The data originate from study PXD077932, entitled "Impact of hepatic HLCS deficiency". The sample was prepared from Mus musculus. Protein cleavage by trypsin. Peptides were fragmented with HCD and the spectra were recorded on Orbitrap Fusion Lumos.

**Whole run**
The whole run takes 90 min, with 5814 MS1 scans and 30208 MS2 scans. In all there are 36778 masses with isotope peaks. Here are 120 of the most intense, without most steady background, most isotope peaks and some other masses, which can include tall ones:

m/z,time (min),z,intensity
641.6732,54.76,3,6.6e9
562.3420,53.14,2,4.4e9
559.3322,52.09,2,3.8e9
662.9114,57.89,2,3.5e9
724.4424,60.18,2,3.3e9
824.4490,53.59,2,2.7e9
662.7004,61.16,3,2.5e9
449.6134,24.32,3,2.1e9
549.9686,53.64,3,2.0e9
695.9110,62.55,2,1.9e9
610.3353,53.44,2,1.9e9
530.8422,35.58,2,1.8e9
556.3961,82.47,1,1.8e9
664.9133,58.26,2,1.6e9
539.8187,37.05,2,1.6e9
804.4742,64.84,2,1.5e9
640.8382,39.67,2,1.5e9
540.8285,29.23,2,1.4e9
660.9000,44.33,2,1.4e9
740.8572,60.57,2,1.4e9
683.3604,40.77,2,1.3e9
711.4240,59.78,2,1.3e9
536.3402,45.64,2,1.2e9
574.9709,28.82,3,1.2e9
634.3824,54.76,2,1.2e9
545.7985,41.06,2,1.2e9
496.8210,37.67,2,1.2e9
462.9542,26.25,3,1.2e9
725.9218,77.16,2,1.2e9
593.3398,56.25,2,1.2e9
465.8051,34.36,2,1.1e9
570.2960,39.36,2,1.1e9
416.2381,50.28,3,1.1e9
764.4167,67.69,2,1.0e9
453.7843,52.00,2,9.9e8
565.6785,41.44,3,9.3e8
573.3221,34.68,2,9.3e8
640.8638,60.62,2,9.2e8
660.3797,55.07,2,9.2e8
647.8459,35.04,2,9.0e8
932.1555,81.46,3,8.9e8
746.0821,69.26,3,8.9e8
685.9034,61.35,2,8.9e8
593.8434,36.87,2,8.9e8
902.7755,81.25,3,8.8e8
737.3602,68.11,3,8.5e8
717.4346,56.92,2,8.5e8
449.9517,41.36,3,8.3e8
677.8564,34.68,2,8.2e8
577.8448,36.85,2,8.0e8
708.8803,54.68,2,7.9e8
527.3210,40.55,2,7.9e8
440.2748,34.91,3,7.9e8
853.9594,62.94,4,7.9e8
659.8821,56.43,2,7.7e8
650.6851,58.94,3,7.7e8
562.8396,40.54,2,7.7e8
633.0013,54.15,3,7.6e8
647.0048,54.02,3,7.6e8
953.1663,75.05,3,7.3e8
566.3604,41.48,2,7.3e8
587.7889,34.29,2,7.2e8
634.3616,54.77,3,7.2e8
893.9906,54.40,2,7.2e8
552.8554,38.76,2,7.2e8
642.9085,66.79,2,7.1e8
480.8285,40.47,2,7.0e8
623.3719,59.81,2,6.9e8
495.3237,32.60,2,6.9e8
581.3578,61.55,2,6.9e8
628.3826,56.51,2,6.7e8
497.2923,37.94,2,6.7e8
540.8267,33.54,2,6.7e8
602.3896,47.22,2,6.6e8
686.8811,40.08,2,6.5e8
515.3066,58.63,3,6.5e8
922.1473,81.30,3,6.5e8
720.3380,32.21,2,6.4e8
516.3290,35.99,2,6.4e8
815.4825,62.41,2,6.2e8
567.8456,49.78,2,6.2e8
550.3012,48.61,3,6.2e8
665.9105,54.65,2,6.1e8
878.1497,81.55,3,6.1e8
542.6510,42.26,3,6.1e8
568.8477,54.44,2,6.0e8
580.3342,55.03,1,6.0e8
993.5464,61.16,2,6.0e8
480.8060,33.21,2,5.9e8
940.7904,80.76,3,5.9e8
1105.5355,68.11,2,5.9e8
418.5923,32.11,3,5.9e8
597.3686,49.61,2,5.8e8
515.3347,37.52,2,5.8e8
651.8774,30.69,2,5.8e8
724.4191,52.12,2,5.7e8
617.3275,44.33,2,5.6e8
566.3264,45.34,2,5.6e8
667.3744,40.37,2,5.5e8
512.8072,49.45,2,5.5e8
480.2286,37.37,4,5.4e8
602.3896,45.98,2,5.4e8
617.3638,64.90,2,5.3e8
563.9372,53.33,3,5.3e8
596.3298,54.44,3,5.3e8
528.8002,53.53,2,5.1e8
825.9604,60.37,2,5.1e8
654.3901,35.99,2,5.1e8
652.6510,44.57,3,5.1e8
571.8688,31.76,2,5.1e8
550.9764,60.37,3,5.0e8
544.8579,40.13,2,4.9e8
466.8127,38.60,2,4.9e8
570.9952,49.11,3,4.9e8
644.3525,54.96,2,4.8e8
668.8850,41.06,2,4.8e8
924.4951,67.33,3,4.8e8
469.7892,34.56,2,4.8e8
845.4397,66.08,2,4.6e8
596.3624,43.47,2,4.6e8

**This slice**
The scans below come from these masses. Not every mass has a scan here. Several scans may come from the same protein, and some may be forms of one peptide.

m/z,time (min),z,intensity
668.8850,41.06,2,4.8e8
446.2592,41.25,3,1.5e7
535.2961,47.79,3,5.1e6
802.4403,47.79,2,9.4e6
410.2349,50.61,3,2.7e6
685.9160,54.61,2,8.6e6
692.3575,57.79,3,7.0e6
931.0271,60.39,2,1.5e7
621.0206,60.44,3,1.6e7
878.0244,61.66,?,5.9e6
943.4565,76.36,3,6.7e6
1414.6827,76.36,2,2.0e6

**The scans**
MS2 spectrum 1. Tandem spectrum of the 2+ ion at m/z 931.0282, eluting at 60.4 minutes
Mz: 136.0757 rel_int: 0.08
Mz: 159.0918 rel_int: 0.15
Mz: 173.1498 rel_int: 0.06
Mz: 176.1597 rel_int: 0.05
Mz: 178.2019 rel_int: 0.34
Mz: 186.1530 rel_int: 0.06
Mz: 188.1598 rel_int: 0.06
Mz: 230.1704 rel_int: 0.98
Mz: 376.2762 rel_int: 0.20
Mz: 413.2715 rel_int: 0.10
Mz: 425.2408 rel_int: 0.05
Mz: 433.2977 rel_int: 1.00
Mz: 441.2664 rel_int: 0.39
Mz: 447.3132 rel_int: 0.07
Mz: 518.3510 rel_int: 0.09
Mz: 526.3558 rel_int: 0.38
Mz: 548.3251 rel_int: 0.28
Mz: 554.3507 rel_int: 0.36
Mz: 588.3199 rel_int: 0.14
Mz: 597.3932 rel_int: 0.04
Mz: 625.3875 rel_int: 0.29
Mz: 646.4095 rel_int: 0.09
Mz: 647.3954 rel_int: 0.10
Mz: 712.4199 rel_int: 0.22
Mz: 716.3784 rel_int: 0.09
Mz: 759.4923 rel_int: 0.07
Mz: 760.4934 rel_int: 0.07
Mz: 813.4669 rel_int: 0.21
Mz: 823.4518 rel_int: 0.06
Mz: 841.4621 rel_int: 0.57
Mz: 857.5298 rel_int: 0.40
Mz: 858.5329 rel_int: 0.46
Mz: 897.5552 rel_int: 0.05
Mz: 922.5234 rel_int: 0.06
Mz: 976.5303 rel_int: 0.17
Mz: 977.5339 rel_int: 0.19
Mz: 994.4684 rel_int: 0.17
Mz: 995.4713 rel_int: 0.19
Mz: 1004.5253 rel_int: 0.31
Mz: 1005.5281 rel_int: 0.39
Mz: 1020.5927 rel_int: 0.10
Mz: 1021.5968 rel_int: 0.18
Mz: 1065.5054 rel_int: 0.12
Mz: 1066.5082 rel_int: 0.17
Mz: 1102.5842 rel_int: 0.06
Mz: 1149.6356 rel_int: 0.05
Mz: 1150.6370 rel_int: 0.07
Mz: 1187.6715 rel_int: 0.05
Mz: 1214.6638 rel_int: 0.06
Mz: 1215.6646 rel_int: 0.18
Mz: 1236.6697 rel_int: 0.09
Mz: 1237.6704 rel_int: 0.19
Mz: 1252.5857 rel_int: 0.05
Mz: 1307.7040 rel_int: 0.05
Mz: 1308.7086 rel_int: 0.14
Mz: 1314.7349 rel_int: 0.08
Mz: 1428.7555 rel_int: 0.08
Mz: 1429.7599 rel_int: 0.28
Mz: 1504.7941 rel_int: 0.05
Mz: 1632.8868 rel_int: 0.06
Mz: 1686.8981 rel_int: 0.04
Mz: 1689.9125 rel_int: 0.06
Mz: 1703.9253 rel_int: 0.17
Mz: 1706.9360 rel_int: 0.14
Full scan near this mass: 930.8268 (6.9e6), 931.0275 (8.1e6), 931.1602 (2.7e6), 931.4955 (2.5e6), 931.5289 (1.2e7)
Labelled peaks: y1 +K(+229.16) 376.2762; y2 +G 433.2977; y3 +D 548.3251; y4 +V 647.3954; y6 +PL 857.5298; y7 +Y 1020.5927; y8 +E 1149.6356; y9 +S 1236.6697; y10 +A 1307.7040; b2 +(+229.16)-PN 441.2664; b3 +L 554.3507; b4 +A 625.3875; b5 +S 712.4199; b6 +E 841.4621; b7 +Y 1004.5253; b9 +PL 1214.6638; b11 +VD 1428.7555; b6-H2O 823.4518; a2 413.2715; a3 526.3558; a4 597.3932; a6 813.4669; a7 976.5303; precursor-NH3^2 922.5234; internal PLVD 425.2408; imm Y 136.0757; intact tag 230.1704; a7 13C 977.5339
Leading candidate: (+229.16)-PNLASEYPLVDGK(+229.16)
Match confidence: 99%
Other contenders: -
Source protein: Hydroxymethylglutaryl-CoA synthase, mitochondrial (Hmgcs2, P54869)

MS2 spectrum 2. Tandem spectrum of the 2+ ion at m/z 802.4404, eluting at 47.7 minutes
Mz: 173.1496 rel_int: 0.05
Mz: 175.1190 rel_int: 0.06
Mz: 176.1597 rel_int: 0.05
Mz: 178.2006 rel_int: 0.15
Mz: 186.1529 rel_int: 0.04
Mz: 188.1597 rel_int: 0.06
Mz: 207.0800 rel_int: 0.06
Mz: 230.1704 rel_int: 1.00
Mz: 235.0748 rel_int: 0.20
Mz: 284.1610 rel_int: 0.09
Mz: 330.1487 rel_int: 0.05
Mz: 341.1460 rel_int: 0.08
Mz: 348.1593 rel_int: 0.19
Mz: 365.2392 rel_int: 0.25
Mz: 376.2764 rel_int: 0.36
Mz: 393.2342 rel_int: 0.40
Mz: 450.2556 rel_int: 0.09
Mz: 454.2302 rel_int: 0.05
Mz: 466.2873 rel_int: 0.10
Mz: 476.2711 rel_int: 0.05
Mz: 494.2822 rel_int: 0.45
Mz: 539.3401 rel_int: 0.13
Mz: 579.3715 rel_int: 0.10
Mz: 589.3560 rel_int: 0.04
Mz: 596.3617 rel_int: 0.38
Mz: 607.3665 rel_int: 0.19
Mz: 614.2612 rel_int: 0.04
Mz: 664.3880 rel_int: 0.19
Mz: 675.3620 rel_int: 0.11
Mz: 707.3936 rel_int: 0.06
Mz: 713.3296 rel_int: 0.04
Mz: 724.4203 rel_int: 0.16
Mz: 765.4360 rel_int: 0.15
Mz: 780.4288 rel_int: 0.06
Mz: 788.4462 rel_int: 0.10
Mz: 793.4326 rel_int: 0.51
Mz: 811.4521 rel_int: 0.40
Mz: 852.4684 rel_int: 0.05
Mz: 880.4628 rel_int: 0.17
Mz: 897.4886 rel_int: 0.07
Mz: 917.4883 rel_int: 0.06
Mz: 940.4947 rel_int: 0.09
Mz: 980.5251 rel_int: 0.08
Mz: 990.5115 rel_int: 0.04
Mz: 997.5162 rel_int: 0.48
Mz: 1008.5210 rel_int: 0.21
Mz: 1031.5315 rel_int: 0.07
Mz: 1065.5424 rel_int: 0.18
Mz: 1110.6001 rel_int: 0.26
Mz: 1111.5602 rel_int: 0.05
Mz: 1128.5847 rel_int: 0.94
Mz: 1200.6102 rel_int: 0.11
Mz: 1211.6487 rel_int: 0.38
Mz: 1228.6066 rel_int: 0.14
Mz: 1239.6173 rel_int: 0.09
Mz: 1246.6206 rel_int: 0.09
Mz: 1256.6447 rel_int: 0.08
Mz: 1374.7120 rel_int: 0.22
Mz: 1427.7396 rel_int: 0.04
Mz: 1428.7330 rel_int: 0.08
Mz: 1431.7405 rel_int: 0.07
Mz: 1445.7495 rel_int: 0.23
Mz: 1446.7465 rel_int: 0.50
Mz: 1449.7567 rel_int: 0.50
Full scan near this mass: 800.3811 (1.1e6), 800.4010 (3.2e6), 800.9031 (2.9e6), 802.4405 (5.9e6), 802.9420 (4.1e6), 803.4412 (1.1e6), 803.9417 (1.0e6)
Labelled peaks: y1 +K(+229.16) 376.2764; y2 +Y 539.3401; y3 +G 596.3617; y4 +Q 724.4203; y5 +S 811.4521; y6 +E 940.4947; y7 +G 997.5162; y8 +L 1110.6001; y9 +T 1211.6487; b1 +(+229.16)-Y 393.2342; b2 +T 494.2822; b3 +L 607.3665; b4 +G 664.3880; b5 +E 793.4326; b6 +S 880.4628; b7 +Q 1008.5210; b8 +G 1065.5424; b9 +Y 1228.6066; y4-NH3 707.3936; b2-H2O 476.2711; b3-H2O 589.3560; b7-H2O 990.5115; a1 365.2392; a2 466.2873; a3 579.3715; a5 765.4360; a6 852.4684; a7 980.5251; a9 1200.6102; intact tag 230.1704
Leading candidate: (+229.16)-YTLGESQGYK(+229.16)
Match confidence: 99%
Other contenders: -
Source protein: Leukotriene A-4 hydrolase (Lta4h, P24527)

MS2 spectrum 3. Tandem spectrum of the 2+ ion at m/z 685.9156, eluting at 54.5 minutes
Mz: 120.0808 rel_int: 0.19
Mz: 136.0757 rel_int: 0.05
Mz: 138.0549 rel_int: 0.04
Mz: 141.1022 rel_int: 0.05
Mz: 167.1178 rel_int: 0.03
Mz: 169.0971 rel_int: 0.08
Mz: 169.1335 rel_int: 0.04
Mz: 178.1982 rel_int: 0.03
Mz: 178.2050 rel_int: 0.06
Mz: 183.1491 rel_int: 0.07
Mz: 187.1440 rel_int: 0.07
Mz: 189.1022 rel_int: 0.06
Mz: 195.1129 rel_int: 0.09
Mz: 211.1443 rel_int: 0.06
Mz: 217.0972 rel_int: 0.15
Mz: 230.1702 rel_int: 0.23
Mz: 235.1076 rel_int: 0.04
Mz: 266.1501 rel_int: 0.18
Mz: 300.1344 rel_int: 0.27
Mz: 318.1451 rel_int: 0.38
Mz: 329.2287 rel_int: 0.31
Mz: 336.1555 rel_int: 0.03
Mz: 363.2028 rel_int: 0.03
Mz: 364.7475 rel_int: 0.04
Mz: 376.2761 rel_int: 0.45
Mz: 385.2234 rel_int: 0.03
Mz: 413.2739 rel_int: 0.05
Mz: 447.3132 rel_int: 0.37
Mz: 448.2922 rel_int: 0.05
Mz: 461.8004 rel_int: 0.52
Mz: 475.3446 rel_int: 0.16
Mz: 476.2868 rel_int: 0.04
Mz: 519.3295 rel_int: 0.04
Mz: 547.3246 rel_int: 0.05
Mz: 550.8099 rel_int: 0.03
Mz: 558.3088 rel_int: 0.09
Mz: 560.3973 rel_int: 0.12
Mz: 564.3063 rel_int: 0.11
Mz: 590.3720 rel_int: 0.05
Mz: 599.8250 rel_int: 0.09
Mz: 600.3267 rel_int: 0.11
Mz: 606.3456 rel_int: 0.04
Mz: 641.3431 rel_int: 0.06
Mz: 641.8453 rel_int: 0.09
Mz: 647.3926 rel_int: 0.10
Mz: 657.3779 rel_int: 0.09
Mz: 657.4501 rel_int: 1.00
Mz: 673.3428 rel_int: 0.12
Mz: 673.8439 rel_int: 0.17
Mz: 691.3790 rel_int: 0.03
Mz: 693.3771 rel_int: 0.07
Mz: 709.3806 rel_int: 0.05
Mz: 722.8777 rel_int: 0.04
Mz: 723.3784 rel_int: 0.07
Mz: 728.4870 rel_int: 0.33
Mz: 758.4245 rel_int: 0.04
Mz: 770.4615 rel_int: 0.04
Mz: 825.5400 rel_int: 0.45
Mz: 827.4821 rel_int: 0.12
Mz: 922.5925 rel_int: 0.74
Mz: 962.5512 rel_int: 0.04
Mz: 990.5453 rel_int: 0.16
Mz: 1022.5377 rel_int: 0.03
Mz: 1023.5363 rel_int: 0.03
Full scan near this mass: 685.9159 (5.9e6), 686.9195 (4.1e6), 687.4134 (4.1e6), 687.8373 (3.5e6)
Labelled peaks: y1 +K(+229.16) 376.2761; y2 +A 447.3132; y3 +L 560.3973; y4 +P 657.4501; y5 +A 728.4870; y5^2 364.7475; y6 +P 825.5400; y6^2 413.2739; y7 +P 922.5925; y7^2 461.8004; b2 +FS 235.1076; b3 +T 336.1555; b2-H2O 217.0972; b3-H2O 318.1451; internal PA-CO 141.1022; internal PP-CO 167.1178; internal PA 169.0971; internal IP-CO 183.1491; internal PP 195.1129; internal IP 211.1443; internal PPA 266.1501; internal PPAP 363.2028; internal PPAPL 476.2868; internal PPAPLA 547.3246; imm F 120.0808; intact tag 230.1702
Leading candidate: FSTIPPAPLAK(+229.16)
Match confidence: 99%
Other contenders: -
Source protein: Hydroxymethylglutaryl-CoA synthase, mitochondrial (Hmgcs2, P54869)

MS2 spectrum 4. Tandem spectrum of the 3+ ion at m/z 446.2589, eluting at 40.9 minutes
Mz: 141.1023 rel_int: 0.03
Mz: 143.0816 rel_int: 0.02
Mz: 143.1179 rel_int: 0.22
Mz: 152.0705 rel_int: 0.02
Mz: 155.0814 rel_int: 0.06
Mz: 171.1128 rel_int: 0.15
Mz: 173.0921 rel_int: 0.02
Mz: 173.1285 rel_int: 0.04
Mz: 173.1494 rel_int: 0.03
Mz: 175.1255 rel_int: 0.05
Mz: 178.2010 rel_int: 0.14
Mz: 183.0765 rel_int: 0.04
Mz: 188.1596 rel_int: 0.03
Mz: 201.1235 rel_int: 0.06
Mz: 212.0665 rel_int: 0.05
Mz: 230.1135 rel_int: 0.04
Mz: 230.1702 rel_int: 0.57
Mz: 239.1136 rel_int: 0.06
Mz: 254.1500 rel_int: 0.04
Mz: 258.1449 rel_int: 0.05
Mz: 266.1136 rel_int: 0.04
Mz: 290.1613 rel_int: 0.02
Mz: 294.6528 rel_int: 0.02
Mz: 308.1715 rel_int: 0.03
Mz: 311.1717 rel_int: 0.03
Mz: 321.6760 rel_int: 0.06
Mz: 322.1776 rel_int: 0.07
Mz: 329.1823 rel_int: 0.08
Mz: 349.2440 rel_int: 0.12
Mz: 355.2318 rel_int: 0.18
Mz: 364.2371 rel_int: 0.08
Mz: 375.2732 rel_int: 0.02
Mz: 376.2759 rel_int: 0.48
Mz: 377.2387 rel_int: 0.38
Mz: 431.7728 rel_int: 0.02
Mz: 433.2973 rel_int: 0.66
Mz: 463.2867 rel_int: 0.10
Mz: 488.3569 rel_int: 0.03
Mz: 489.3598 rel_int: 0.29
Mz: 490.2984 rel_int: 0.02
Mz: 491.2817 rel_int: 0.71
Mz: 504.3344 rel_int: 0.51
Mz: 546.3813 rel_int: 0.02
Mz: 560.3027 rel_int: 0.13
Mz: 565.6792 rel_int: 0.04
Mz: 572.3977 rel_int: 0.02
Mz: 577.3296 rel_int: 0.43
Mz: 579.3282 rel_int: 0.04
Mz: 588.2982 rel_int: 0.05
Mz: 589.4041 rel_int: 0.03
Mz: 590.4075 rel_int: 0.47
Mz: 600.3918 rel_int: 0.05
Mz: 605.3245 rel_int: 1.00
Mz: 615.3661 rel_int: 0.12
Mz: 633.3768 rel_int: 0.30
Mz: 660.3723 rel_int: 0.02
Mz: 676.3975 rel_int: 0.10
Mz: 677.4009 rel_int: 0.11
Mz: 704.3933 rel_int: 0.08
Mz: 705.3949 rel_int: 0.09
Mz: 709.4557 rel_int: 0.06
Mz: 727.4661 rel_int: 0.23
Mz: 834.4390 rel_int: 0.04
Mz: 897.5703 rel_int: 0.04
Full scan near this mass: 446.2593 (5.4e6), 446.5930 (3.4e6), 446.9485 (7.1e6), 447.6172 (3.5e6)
Labelled peaks: y1 +K(+229.16) 376.2759; y2 +G 433.2973; y3 +A 504.3344; y4 +E 633.3768; b1 +(+229.16)-F 377.2387; b2 +N 491.2817; b3 +N 605.3245; b4 +V 704.3933; y4-H2O 615.3661; b3-NH3 588.2982; a1 349.2440; a2 463.2867; a3 577.3296; a4 676.3975; intact tag 230.1702
Leading candidate: (+229.16)-FNNVEAGK(+229.16)
Match confidence: 99%
Other contenders: -
Source protein: Hydroxymethylglutaryl-CoA synthase, mitochondrial (Hmgcs2, P54869)

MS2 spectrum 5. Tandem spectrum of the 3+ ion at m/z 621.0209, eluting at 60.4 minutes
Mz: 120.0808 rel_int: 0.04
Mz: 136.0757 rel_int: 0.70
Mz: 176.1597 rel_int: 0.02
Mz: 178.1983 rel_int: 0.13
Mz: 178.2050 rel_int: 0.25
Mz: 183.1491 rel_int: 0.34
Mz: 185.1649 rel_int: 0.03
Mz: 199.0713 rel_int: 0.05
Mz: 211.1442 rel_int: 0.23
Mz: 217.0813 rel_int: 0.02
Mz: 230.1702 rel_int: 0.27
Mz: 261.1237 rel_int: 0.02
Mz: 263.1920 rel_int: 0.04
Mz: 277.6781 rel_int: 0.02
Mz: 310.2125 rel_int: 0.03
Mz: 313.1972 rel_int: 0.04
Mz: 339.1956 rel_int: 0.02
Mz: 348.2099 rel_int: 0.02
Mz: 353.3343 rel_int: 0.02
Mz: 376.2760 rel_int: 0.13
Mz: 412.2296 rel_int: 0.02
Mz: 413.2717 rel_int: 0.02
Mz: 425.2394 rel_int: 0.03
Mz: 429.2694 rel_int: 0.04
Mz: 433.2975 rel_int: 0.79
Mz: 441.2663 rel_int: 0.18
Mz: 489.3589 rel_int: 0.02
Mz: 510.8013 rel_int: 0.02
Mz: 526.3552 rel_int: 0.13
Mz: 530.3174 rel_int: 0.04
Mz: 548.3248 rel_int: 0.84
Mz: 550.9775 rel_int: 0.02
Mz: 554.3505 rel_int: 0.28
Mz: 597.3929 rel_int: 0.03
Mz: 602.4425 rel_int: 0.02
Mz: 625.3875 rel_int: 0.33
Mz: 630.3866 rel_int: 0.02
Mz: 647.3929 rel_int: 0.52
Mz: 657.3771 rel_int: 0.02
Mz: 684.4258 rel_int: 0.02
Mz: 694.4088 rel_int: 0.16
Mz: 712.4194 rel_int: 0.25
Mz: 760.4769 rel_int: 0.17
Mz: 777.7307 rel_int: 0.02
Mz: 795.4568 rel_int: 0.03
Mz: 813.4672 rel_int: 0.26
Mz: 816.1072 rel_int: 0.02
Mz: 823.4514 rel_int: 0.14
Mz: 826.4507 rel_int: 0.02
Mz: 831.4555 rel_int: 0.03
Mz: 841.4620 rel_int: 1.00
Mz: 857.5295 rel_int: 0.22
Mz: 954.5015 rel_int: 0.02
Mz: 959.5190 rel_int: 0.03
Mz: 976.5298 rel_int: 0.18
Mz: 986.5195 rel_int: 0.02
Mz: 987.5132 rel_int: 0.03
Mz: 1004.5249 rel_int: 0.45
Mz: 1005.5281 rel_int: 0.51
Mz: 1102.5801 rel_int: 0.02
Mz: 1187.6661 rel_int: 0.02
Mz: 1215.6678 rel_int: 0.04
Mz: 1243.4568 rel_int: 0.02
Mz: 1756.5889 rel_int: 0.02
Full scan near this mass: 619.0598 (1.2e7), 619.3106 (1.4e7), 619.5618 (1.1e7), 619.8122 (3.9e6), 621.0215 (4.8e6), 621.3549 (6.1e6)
Same neutral mass as scan 1, at another charge and at about the same time. Recurring here: scan 1's b5, b6, b7, y1, y2, y3, y4 and y6.
Labelled peaks: y1 +K(+229.16) 376.2760; y2 +G 433.2975; y3 +D 548.3248; y4 +V 647.3929; y5 +L 760.4769; y6 +P 857.5295; y6^2 429.2694; y7^2 +Y 510.8013; b2 +(+229.16)-PN 441.2663; b3 +L 554.3505; b4 +A 625.3875; b5 +S 712.4194; b6 +E 841.4620; b7 +Y 1004.5249; y3-H2O 530.3174; b5-H2O 694.4088; b6-H2O 823.4514; b7-H2O 986.5195; a2 413.2717; a3 526.3552; a4 597.3929; a5 684.4258; a6 813.4672; a7 976.5298; internal PL-CO 183.1491; internal SE-H2O 199.0713; internal PL 211.1442; internal SE 217.0813; internal YP 261.1237; internal PLV 310.2125; internal PLVD 425.2394; imm Y 136.0757; intact tag 230.1702; b7 13C 1005.5281
Leading candidate: (+229.16)-PNLASEYPLVDGK(+229.16)
Match confidence: 99%
Other contenders: -
Source protein: Hydroxymethylglutaryl-CoA synthase, mitochondrial (Hmgcs2, P54869)

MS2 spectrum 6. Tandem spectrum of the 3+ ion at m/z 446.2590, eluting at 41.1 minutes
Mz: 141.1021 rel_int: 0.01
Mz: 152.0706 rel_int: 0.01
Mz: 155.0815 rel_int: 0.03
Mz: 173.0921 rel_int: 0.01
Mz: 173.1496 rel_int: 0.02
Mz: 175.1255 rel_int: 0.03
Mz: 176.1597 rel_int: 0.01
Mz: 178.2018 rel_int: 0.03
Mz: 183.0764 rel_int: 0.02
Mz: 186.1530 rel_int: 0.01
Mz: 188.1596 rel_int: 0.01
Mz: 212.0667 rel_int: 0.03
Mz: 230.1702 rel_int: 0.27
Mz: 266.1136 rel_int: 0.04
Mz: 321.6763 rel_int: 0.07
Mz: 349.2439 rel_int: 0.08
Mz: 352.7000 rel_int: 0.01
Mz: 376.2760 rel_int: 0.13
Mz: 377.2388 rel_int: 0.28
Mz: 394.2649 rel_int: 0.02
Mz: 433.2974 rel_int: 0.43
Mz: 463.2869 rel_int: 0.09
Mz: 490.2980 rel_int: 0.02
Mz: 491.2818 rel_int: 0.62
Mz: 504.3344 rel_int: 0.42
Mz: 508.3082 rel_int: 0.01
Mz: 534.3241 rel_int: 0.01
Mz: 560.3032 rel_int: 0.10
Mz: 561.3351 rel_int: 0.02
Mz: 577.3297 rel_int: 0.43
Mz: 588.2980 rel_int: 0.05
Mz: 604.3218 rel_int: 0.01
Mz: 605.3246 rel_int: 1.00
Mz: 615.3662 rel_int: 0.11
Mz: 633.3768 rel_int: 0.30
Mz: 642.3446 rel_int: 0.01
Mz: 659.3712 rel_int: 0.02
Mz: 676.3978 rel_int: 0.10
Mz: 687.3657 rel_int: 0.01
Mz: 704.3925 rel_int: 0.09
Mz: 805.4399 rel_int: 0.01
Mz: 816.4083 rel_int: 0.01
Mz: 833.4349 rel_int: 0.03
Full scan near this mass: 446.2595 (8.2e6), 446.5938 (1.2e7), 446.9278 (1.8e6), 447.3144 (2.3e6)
Same precursor as scan 4 and at about the same time. The peaks in common include scan 4's b1, b2, b3, b4, y1, y2, y3 and y4.
Labelled peaks: y1 +K(+229.16) 376.2760; y2 +G 433.2974; y3 +A 504.3344; y4 +E 633.3768; b1 +(+229.16)-F 377.2388; b2 +N 491.2818; b3 +N 605.3246; b4 +V 704.3925; b5 +E 833.4349; y4-H2O 615.3662; b3-NH3 588.2980; b4-NH3 687.3657; b5-NH3 816.4083; a1 349.2439; a2 463.2869; a3 577.3297; a4 676.3978; a5 805.4399; intact tag 230.1702
Leading candidate: (+229.16)-FNNVEAGK(+229.16)
Match confidence: 99%
Other contenders: -
Source protein: Hydroxymethylglutaryl-CoA synthase, mitochondrial (Hmgcs2, P54869)

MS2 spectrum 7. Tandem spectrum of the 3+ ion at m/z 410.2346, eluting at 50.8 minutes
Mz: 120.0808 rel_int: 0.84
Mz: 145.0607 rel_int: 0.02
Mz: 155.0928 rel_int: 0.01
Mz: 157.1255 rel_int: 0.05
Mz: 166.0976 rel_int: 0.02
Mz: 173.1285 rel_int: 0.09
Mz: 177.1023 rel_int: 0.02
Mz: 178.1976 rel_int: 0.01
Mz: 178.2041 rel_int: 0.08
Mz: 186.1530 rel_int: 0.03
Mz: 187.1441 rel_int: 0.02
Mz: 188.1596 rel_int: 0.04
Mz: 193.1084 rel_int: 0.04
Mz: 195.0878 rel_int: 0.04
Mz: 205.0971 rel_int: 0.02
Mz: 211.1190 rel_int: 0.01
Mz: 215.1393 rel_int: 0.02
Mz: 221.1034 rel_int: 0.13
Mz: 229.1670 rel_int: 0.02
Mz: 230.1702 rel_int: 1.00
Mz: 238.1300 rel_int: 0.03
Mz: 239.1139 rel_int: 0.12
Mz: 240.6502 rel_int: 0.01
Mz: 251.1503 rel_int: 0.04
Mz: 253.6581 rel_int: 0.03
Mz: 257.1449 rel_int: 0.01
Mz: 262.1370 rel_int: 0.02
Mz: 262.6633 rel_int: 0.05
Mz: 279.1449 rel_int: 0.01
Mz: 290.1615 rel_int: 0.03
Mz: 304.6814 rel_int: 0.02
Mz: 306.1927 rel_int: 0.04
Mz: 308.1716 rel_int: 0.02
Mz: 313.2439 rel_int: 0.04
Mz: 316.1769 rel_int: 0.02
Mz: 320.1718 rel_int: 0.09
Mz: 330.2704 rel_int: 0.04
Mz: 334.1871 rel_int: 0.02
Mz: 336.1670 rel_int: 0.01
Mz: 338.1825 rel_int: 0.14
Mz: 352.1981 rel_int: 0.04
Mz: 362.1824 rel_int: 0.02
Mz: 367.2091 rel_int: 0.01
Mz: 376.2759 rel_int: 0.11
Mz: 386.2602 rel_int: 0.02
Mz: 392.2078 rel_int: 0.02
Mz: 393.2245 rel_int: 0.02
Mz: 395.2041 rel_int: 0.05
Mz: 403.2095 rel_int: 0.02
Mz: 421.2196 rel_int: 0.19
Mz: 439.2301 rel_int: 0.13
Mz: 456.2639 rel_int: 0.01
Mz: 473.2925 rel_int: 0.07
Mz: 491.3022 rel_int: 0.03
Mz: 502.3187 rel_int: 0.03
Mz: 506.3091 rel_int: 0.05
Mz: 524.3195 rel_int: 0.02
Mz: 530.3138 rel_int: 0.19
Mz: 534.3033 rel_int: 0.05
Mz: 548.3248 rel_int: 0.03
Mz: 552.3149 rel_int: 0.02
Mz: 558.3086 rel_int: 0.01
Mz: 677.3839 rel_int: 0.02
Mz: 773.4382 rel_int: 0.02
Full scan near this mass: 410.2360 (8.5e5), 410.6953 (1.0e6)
Labelled peaks: no ion series assigned
Leading candidate: none found

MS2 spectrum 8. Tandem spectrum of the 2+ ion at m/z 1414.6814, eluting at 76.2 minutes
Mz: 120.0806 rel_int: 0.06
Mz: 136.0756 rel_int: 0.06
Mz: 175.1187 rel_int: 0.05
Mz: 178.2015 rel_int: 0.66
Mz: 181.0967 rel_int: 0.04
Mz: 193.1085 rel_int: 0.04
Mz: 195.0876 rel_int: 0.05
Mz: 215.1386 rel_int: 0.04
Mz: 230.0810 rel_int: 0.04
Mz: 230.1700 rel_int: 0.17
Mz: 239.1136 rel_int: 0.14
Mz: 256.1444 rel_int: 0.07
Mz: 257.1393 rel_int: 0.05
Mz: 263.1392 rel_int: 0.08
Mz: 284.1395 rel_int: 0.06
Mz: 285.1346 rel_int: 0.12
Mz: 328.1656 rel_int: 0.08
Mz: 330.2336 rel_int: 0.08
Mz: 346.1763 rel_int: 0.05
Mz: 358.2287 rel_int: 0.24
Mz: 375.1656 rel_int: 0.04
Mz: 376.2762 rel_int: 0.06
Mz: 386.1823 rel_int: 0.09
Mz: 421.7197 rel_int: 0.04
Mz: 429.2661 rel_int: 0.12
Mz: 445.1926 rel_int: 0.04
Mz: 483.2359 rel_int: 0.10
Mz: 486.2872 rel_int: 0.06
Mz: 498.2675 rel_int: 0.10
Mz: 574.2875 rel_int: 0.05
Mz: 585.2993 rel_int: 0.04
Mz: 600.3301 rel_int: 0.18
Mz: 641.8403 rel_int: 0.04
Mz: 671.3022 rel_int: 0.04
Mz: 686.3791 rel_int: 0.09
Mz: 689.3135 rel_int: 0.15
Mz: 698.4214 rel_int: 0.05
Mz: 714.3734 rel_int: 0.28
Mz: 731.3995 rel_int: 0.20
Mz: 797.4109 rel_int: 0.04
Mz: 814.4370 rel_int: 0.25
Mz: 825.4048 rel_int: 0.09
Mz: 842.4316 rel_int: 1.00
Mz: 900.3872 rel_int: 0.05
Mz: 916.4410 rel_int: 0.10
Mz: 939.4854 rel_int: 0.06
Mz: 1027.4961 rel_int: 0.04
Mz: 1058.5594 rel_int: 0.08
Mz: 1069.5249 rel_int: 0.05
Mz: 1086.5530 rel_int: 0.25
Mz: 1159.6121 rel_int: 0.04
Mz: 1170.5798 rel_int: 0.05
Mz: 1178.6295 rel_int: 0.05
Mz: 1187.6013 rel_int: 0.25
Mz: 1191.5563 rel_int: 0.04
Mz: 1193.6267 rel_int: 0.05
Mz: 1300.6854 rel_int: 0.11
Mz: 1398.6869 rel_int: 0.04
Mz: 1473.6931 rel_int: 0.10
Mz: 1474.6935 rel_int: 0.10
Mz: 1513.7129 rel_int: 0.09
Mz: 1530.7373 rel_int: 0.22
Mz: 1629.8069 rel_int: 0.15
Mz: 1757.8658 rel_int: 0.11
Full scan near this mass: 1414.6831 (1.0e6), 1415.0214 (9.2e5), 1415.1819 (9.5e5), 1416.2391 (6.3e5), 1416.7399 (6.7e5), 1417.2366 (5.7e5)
Labelled peaks: y2 +PF 263.1392; b1 +(+229.16)-Q 358.2287; b2 +A 429.2661; b3 +G 486.2872; b4 +N 600.3301; b5 +N 714.3734; b6 +Q 842.4316; b7 +P 939.4854; b8 +F 1086.5530; b9 +T 1187.6013; b10 +L 1300.6854; b12 +DD 1530.7373; b13 +V 1629.8069; b14 +Q 1757.8658; y3-H2O 346.1763; y4-H2O 483.2359; y20-H2O^2 1191.5563; b6-NH3 825.4048; b8-NH3 1069.5249; b9-NH3 1170.5798; b11-NH3 1398.6869; b12-NH3 1513.7129; a1 330.2336; a5 686.3791; a6 814.4370; a8 1058.5594; a9 1159.6121; internal TL 215.1386; internal HT 239.1136; internal FH-CO 257.1393; internal FH 285.1346; internal FHT 386.1823; internal TLDD 445.1926; internal PFTLD 574.2875; internal PFTLDD 689.3135; imm F 120.0806; imm Y 136.0756; intact tag 230.1700
Leading candidate: (+229.16)-QAGNNQPFTLDDVQYM(+15.99)IFHTPF
Match confidence: 99%
Other contenders: -
Source protein: Hydroxymethylglutaryl-CoA synthase, mitochondrial (Hmgcs2, P54869)

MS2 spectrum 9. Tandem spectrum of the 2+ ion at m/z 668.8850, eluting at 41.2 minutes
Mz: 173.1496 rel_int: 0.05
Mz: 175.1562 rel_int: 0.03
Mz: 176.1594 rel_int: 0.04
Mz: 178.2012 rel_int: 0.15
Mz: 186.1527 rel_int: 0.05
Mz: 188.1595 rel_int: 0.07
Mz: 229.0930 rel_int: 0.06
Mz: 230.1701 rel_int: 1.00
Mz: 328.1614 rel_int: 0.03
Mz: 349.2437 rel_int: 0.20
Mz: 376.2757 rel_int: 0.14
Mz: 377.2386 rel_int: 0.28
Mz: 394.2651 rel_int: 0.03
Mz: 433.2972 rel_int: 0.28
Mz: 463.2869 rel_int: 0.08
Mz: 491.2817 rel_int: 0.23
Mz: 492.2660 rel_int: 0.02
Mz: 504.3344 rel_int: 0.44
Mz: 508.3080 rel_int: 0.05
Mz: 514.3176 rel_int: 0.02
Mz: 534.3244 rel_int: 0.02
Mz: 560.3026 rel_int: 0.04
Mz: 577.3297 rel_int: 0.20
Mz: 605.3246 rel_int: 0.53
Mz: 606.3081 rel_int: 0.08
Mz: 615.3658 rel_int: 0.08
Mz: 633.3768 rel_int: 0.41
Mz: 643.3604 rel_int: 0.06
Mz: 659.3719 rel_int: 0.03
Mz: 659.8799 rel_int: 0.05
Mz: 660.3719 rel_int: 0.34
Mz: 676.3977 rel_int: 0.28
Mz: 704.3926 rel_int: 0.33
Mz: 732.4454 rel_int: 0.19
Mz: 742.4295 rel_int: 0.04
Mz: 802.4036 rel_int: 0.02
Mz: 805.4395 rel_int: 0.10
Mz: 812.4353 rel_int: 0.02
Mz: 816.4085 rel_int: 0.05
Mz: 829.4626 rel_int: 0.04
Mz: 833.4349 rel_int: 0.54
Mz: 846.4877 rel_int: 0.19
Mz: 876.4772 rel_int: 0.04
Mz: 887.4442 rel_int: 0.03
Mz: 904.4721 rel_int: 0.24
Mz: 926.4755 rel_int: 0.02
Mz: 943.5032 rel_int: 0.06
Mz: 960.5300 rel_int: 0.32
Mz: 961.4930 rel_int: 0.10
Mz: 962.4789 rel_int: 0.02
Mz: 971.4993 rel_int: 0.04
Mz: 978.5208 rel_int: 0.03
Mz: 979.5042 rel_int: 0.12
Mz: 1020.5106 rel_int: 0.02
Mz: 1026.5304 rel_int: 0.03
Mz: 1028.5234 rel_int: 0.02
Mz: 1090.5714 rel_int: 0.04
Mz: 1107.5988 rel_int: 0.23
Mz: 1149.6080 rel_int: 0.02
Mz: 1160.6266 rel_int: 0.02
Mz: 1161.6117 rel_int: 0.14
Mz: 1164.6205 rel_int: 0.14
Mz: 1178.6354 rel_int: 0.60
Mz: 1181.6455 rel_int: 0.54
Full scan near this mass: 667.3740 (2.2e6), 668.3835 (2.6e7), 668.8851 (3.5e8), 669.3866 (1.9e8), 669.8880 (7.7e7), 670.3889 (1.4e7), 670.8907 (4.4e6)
The same neutral mass as scan 6, in a different charge state and at about the same time. Shared peaks include scan 6's b2, b3, b4, b5, y1, y2, y3 and y4.
Labelled peaks: y1 +K(+229.16) 376.2757; y2 +G 433.2972; y3 +A 504.3344; y4 +E 633.3768; y5 +V 732.4454; y6 +N 846.4877; y7 +N 960.5300; b1 +(+229.16)-F 377.2386; b2 +N 491.2817; b3 +N 605.3246; b4 +V 704.3926; b5 +E 833.4349; b6 +A 904.4721; b7 +G 961.4930; y4-H2O 615.3658; y6-NH3 829.4626; y7-NH3 943.5032; b5-NH3 816.4085; b6-NH3 887.4442; a1 349.2437; a2 463.2869; a3 577.3297; a4 676.3977; a5 805.4395; a6 876.4772; precursor-H2O^2 659.8799; precursor-NH3^2 660.3719; internal NN 229.0930; internal NNV 328.1614; intact tag 230.1701
Leading candidate: (+229.16)-FNNVEAGK(+229.16)
Match confidence: 99%
Other contenders: -
Source protein: Hydroxymethylglutaryl-CoA synthase, mitochondrial (Hmgcs2, P54869)

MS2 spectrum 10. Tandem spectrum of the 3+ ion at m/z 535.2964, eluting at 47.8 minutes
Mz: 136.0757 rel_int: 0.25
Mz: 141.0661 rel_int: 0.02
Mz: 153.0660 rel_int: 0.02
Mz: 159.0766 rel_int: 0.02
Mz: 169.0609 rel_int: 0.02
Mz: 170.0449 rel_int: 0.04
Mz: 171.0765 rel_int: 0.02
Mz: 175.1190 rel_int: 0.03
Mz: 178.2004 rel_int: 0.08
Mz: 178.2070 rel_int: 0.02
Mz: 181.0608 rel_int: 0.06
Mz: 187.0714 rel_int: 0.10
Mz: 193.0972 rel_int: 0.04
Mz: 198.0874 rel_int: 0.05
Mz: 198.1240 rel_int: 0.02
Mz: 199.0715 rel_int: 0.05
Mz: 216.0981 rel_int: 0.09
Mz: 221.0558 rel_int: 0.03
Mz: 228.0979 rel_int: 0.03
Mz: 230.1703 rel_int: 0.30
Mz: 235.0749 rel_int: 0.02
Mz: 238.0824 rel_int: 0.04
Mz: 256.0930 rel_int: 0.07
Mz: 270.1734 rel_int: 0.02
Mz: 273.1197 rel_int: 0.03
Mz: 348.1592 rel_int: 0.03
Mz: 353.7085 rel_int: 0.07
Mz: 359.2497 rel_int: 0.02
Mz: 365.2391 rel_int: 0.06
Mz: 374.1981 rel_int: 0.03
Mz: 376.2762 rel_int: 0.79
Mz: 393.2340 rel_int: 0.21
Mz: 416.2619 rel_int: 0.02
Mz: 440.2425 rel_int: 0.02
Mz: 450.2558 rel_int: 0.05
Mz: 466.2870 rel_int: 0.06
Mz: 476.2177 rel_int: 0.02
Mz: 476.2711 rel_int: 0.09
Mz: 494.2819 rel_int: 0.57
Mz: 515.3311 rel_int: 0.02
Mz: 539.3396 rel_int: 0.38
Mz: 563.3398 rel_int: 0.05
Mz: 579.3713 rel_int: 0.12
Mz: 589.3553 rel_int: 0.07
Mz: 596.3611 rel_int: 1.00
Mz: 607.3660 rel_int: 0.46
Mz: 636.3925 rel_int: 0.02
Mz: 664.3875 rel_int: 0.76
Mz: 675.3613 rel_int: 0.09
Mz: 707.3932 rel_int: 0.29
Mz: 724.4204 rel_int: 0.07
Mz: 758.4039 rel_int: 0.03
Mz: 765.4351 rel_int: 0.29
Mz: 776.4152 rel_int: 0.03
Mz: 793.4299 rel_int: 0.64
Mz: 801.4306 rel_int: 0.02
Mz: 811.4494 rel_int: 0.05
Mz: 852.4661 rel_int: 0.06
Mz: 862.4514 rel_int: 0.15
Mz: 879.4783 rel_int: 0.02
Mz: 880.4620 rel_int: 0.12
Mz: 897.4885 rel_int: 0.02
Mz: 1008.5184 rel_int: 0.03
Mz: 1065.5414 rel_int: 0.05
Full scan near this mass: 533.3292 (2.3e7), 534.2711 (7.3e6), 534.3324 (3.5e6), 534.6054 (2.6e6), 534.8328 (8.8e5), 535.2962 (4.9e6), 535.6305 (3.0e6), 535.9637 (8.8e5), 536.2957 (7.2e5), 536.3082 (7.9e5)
Same neutral mass as scan 2, in a different charge state and at about the same time. The peaks in common include scan 2's b6, b7, b8, y1, y2, y3, y4 and y5.
Labelled peaks: y1 +K(+229.16) 376.2762; y2 +Y 539.3396; y2^2 270.1734; y3 +G 596.3611; y4 +Q 724.4204; y5 +S 811.4494; b1 +(+229.16)-Y 393.2340; b2 +T 494.2819; b3 +L 607.3660; b4 +G 664.3875; b5 +E 793.4299; b6 +S 880.4620; b7 +Q 1008.5184; b8 +G 1065.5414; y1-NH3 359.2497; y4-NH3 707.3932; b2-H2O 476.2711; b3-H2O 589.3553; b6-H2O 862.4514; a1 365.2391; a2 466.2870; a3 579.3713; a4 636.3925; a5 765.4351; a6 852.4661; internal GE-CO 159.0766; internal GE-H2O 169.0609; internal GE 187.0714; internal SQ-H2O 198.0874; internal SQ 216.0981; internal SQG 273.1197; imm Y 136.0757; intact tag 230.1703
Leading candidate: (+229.16)-YTLGESQGYK(+229.16)
Match confidence: 99%
Other contenders: -
Source protein: Leukotriene A-4 hydrolase (Lta4h, P24527)

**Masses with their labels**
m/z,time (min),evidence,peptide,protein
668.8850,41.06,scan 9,(+229.16)-FNNVEAGK(+229.16),Hmgcs2
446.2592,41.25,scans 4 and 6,(+229.16)-FNNVEAGK(+229.16),Hmgcs2
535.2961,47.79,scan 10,(+229.16)-YTLGESQGYK(+229.16),Lta4h
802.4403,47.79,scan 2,(+229.16)-YTLGESQGYK(+229.16),Lta4h
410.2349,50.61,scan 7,not assigned,-
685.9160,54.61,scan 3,FSTIPPAPLAK(+229.16),Hmgcs2
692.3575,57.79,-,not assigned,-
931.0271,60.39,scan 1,(+229.16)-PNLASEYPLVDGK(+229.16),Hmgcs2
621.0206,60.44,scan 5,(+229.16)-PNLASEYPLVDGK(+229.16),Hmgcs2
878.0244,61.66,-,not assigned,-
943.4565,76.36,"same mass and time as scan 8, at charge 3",(+229.16)-QAGNNQPFTLDDVQYM(+15.99)IFHTPF,Hmgcs2
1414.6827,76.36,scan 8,(+229.16)-QAGNNQPFTLDDVQYM(+15.99)IFHTPF,Hmgcs2

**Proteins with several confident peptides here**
- Scans 1, 3, 4, 5, 6, 8 and 9: 4 peptides of Hydroxymethylglutaryl-CoA synthase, mitochondrial (Hmgcs2, P54869). These scans cover residues 36-46, 76-83, 244-256 and 283-304 of its 508 residues.